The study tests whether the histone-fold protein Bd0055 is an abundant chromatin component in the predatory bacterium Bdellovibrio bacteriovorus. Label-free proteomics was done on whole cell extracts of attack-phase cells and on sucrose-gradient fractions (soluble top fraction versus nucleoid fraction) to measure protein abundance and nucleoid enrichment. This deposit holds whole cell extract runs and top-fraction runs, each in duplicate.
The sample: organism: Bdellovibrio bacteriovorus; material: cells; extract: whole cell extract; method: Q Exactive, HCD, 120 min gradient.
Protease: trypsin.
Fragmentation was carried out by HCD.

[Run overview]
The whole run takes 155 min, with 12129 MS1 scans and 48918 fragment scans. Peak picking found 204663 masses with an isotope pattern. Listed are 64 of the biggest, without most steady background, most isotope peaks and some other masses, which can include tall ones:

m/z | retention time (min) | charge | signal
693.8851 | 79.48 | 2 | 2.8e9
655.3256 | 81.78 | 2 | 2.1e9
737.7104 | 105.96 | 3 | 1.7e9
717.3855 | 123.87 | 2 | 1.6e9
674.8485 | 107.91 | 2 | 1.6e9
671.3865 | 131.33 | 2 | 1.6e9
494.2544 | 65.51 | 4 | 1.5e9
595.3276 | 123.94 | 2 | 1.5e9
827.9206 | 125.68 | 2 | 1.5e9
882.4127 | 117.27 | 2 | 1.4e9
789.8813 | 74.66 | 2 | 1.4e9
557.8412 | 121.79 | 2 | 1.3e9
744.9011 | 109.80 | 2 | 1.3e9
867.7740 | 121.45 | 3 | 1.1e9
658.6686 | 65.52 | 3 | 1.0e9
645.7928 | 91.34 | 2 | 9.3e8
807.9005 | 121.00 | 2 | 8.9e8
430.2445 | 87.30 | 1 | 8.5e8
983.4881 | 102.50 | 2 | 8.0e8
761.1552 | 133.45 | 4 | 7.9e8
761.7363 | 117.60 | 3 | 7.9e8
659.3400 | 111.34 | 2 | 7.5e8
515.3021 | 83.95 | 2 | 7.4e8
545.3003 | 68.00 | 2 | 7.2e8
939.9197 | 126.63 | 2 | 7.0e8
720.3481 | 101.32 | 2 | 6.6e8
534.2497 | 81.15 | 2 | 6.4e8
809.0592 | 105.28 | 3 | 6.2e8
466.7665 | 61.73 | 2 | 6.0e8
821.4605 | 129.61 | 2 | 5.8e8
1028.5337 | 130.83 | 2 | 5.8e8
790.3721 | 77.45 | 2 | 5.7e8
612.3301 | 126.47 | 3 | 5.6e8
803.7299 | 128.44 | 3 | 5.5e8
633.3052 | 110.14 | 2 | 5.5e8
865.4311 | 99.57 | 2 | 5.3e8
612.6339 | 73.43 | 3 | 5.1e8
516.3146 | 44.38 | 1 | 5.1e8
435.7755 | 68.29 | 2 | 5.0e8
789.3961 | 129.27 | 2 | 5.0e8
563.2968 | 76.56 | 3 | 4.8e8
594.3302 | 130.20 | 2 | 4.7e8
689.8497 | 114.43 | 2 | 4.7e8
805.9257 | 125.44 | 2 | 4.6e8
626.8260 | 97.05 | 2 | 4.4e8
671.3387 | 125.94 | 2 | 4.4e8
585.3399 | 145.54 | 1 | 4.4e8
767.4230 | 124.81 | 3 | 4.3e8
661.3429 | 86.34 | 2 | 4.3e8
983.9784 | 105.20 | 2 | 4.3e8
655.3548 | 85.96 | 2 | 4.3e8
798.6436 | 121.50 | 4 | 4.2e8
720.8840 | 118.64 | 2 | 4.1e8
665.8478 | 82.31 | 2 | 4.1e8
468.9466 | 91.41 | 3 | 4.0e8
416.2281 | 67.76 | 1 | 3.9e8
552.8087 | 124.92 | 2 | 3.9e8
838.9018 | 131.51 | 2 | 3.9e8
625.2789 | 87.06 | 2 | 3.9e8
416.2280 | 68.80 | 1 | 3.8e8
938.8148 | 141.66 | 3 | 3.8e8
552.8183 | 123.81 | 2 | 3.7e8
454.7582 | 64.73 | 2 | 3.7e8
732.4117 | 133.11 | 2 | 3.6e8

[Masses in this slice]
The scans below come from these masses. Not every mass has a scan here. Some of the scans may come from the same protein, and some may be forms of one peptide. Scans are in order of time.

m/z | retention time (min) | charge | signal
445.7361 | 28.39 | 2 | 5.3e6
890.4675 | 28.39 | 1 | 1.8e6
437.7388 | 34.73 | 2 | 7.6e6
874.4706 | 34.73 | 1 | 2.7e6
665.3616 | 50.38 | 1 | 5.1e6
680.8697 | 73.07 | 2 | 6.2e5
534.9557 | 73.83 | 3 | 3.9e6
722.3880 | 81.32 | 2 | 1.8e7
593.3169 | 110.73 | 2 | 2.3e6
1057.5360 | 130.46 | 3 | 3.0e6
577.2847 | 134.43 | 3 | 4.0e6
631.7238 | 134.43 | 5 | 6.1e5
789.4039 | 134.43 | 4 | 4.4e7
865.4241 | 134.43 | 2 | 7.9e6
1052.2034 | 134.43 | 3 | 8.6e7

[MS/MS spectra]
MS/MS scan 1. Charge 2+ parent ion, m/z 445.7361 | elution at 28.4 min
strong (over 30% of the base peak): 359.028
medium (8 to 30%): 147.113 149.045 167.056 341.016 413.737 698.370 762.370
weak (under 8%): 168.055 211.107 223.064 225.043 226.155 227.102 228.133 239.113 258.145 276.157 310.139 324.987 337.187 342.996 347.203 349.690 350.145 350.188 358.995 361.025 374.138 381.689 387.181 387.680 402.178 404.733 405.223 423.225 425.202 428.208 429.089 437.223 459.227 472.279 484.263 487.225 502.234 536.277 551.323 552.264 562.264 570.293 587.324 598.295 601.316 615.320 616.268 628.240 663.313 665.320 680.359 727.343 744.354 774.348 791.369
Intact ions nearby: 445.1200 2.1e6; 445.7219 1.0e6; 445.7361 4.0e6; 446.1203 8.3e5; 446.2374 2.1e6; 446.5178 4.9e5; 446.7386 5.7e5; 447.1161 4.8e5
Proposed peptide: KPEM(ox)IEK (confident, 99%)
Source protein: Elongation factor Ts (tsf, P61331) (or a close relative)
Annotation: 698.370: y6-CH4SO | 762.370: y6 | 147.113: y1 | 413.737: precursor-CH4SO(2+) | 437.223: precursor-NH3(2+) | 374.138: internal PEM(ox) | 381.689: y6(2+) | 680.359: b6-CH4SO | 665.320: y5 | 472.279: y4-CH4SO | 487.225: internal PEM(ox)I | 601.316: y5-CH4SO | 536.277: y4 | 258.145: y2-H2O | 551.323: b5-CH4SO | 349.690: y6-CH4SO(2+) | 727.343: b6-NH3 | 744.354: b6 | 616.268: internal PEM(ox)IE | 598.295: b5-NH3 | 615.320: b5 | 226.155: b2 | 502.234: b4 | 587.324: a5 | 276.157: y2 | 337.187: b3-H2O

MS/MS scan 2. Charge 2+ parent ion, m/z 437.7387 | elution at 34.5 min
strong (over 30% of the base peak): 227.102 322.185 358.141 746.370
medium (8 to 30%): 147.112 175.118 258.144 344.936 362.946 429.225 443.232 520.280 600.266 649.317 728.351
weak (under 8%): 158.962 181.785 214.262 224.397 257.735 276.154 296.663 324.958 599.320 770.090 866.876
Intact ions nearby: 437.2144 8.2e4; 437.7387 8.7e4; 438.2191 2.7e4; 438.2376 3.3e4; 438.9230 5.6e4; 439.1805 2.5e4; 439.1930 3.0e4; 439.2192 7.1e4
Relative to scan 1, this peptide measures about 15.99 Da lighter. Recurring here: scan 1's y1 and y2. Shifted by that mass: scan 1's b5 to 599.320, b6 to 728.351, y4 to 520.280, y5 to 649.317, y6 to 746.370.
Proposed peptide: KPEMIEK (confident, 99%)
Source protein: Elongation factor Ts (tsf, P61331) (or a close relative)
Annotation: 746.370: y6 | 358.141: internal PEM | 227.102: internal PE | 147.112: y1 | 429.225: precursor-NH3(2+) | 520.280: y4 | 649.317: y5 | 258.144: y2-H2O | 600.266: internal PEMIE | 728.351: b6 | 599.320: b5 | 276.154: y2

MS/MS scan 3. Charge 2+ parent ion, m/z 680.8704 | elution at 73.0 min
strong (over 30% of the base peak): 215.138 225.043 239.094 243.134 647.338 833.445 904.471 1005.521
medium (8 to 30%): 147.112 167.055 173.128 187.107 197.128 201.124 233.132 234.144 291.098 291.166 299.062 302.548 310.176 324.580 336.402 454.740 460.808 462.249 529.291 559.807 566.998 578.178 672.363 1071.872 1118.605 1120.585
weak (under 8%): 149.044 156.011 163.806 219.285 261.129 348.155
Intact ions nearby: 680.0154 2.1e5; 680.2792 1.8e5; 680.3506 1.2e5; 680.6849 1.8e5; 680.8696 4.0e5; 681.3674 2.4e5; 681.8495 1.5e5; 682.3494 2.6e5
Proposed peptide: EILTAK(cm)NLESGK (likely, 75%) or something unlisted (unlikely, 25%)
Source protein: Elongation factor Ts (tsf, P61331), if the peptide is right
Annotation: 215.138: a2 | 1005.521: y9 | 243.134: b2 | 904.471: y8 | 833.445: y7 | 647.338: y6 | 147.112: y1 | 559.807: y10(2+) | 1118.605: y10 | 291.166: y3 | 187.107: y2-NH3 | 672.363: precursor-NH3(2+)

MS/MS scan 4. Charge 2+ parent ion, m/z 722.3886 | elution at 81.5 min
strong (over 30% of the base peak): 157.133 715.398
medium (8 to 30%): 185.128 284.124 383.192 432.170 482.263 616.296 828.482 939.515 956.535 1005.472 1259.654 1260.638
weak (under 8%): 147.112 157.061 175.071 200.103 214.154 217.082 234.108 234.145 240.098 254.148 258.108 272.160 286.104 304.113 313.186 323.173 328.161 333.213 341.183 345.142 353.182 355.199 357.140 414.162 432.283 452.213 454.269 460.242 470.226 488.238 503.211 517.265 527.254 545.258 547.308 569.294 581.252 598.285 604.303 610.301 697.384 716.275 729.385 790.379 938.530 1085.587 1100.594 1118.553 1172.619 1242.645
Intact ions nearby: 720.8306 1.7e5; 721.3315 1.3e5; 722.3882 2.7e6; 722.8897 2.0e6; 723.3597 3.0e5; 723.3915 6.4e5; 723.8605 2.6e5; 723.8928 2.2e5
Proposed peptide: AISSEQIPADVVSK (confident, 99%)
Source protein: Elongation factor Ts (tsf, P61331)
Annotation: 715.398: y7 | 157.133: a2 | 828.482: y8 | 383.192: internal PADV | 185.128: b2 | 482.263: internal PADVV | 432.170: internal SSEQ | 1259.654: y12 | 616.296: b6 | 284.124: internal PAD | 939.515: y9-NH3 | 956.535: y9 | 234.145: y2 | 432.283: y4 | 1172.619: y11 | 286.104: internal SSE-H2O | 333.213: y3 | 345.142: internal SEQ | 272.160: b3 | 258.108: internal EQ | 1085.587: y10 | 488.238: b5 | 470.226: b5-H2O | 547.308: y5 | 569.294: internal PADVVS | 254.148: b3-H2O | 240.098: internal EQ-H2O | 147.112: y1 | 341.183: b4-H2O | 598.285: b6-H2O | 157.061: internal SS-H2O | 217.082: internal SE | 938.530: y9-H2O | 729.385: b7 | 697.384: y7-H2O | 460.242: a5 | 175.071: internal SS | 304.113: internal SSE

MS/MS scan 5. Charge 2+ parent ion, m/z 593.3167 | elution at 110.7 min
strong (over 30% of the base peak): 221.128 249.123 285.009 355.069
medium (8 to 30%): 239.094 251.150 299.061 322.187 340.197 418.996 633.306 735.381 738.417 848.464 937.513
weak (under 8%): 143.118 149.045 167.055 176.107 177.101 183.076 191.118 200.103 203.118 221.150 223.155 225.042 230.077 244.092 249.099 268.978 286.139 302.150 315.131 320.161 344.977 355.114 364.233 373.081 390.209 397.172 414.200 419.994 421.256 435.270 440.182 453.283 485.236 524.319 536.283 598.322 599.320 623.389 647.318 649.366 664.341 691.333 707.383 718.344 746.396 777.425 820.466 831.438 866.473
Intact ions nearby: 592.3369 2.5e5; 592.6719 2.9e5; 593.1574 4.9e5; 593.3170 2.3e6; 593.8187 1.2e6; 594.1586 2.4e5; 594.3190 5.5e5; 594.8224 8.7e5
Proposed peptide: TFAQDVALHIA (confident, 99%)
Source protein: Elongation factor Ts (tsf, P61331)
Annotation: 221.128: a2 | 249.123: b2 | 340.197: y3 | 937.513: y9 | 848.464: y8-H2O | 738.417: y7 | 322.187: y3-H2O | 524.319: y5 | 320.161: b3 | 315.131: internal AQD | 866.473: y8 | 453.283: y4 | 421.256: internal VALH | 623.389: y6 | 414.200: internal AQDV | 286.139: internal DVA | 302.150: b3-H2O | 364.233: internal LHI | 435.270: y4-H2O

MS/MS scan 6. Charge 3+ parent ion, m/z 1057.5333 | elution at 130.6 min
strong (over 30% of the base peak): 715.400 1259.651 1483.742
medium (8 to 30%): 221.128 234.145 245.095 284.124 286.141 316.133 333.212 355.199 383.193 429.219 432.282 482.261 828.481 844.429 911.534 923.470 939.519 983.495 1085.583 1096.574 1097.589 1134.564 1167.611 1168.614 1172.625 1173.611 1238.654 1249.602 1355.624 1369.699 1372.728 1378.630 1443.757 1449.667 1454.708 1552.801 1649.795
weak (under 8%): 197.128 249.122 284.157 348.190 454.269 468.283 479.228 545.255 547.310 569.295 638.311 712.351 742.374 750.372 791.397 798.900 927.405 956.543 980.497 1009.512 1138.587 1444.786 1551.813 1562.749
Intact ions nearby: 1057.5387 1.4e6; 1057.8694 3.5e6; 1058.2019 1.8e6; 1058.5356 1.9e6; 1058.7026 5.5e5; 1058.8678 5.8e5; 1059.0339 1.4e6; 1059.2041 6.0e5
Against scan 4, the neutral mass is about 1726.82 Da heavier. Shared peaks include scan 4's y4, y5, y7, y8, y9, y10, y11 and y12.
Proposed peptide: TFAQDVALHIAAMNPM(ox)AISSEQIPADVVSK (confident, 98%)
Source protein: Elongation factor Ts (tsf, P61331)
Annotation: 715.400: y7 | 1259.651: y12 | 1483.742: b14 | 245.095: internal PM(ox) | 1369.699: b13 | 316.133: internal PM(ox)A | 284.124: internal PAD | 1168.614: b11 13C | 1167.611: b11 | 383.193: internal PADV | 1172.625: y11 | 1096.574: b10 | 234.145: y2 | 1238.654: b12 | 983.495: b9 | 333.212: y3 | 1372.728: y13 | 482.261: internal PADVV | 432.282: y4 | 828.481: y8 | 221.128: a2 | 1443.757: y14 | 844.429: y16(2+) | 286.141: internal DVA | 1085.583: y10 | 939.519: y9-NH3 | 429.219: internal PM(ox)AI | 547.310: y5 | 956.543: y9 | 742.374: b14(2+) | 569.295: internal PADVVS | 249.122: b2

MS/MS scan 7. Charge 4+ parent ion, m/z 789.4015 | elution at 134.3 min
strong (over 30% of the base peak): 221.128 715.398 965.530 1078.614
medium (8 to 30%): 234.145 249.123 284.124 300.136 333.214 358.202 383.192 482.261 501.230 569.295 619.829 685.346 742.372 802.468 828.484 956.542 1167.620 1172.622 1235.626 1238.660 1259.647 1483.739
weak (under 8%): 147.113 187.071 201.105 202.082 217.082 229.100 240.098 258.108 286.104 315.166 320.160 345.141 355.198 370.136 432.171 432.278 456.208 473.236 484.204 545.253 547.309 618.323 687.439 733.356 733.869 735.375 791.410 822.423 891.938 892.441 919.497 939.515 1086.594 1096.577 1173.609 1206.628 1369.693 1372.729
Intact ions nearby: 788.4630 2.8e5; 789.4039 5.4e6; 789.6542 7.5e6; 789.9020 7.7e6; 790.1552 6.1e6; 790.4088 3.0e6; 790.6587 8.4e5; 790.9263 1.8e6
Relative to scan 6, the neutral mass is about 16.00 Da lighter. The peaks in common include scan 6's y4, y5, y7, y8, y9, y11, y12 and y13.
Proposed peptide: TFAQDVALHIAAMNPMAISSEQIPADVVSK (confident, 99%)
Source protein: Elongation factor Ts (tsf, P61331)
Annotation: 715.398: y7 | 221.128: a2 | 742.372: b14(2+) | 383.192: internal PADV | 619.829: b12(2+) | 284.124: internal PAD | 828.484: y8 | 249.123: b2 | 482.261: internal PADVV | 1483.739: b14 | 1259.647: y12 | 300.136: internal PMA | 1172.622: y11 | 1238.660: b12 | 358.202: y7(2+) | 234.145: y2 | 956.542: y9 | 333.214: y3 | 685.346: b13(2+) | 1167.620: b11 | 569.295: internal PADVVS | 432.278: y4 | 1369.693: b13 | 939.515: y9-NH3 | 229.100: internal PM | 892.441: b17(2+) 13C | 432.171: internal SSEQ | 1096.577: b10 | 733.356: b7 | 187.071: internal AD | 345.141: internal SEQ | 258.108: internal EQ | 147.113: y1 | 240.098: internal EQ-H2O | 320.160: b3 | 217.082: internal SE | 547.309: y5 | 891.938: b17(2+) | 201.105: internal PM-CO | 1372.729: y13

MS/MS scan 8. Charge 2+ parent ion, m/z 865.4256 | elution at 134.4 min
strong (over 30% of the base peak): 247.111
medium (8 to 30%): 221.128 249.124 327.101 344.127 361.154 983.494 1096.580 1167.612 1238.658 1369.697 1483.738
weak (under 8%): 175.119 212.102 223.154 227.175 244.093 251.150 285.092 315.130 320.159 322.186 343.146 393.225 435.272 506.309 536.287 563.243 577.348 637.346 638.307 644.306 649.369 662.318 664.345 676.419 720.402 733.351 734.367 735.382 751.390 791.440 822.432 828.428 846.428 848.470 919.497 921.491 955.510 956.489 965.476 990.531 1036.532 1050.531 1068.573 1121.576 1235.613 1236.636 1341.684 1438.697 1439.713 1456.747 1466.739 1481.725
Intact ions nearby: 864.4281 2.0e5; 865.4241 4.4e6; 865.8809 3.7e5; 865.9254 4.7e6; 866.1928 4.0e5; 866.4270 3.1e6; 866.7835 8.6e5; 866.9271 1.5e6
Compared with scan 5, the neutral mass is about 544.22 Da heavier. Recurring here: that scan's b2 and b3. Moved by the same mass: scan 5's y9 to 1481.725 (y14 here).
Proposed peptide: TFAQDVALHIAAMNPM (confident, 99%)
Source protein: Elongation factor Ts (tsf, P61331)
Annotation: 247.111: y2 | 221.128: a2 | 983.494: b9 | 1096.580: b10 | 1238.658: b12 | 1483.738: b14 | 1167.612: b11 | 249.124: b2 | 361.154: y3 | 1369.697: b13 | 344.127: y3-NH3 | 846.428: b8 | 733.351: b7 | 320.159: b3 | 322.186: internal ALH | 343.146: y3-H2O | 315.130: internal AQD | 435.272: internal ALHI | 828.428: b8-H2O | 212.102: internal NP | 563.243: b5 | 393.225: internal HIAA | 251.150: internal LH | 965.476: b9-H2O | 244.093: internal QD | 662.318: b6 | 644.306: b6-H2O | 223.154: internal LH-CO | 1481.725: y14

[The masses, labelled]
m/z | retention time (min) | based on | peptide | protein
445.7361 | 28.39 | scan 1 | KPEM(ox)IEK | tsf (or a close relative)
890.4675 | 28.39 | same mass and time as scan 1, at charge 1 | KPEM(ox)IEK | tsf (or a close relative)
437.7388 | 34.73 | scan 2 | KPEMIEK | tsf (or a close relative)
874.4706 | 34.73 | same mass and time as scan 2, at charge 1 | KPEMIEK | tsf (or a close relative)
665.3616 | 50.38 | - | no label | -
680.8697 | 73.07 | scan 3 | EILTAK(cm)NLESGK (uncertain) | tsf, if the peptide is right
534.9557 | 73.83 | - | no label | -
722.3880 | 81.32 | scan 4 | AISSEQIPADVVSK | tsf
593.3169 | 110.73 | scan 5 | TFAQDVALHIA | tsf
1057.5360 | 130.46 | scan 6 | TFAQDVALHIAAMNPM(ox)AISSEQIPADVVSK | tsf
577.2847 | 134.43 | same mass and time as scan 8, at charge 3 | TFAQDVALHIAAMNPM | tsf
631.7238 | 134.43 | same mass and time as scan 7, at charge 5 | TFAQDVALHIAAMNPMAISSEQIPADVVSK | tsf
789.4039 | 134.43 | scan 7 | TFAQDVALHIAAMNPMAISSEQIPADVVSK | tsf
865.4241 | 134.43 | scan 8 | TFAQDVALHIAAMNPM | tsf
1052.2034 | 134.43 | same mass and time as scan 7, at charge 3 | TFAQDVALHIAAMNPMAISSEQIPADVVSK | tsf

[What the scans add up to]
- Scans 1, 2, 4, 5, 6, 7 and 8: 5 peptides of Elongation factor Ts (tsf, P61331). These scans cover residues 183-212 and 227-233 of its 308 residues. 1 of the peptides could also come from a close relative. Scan 3 may belong here too.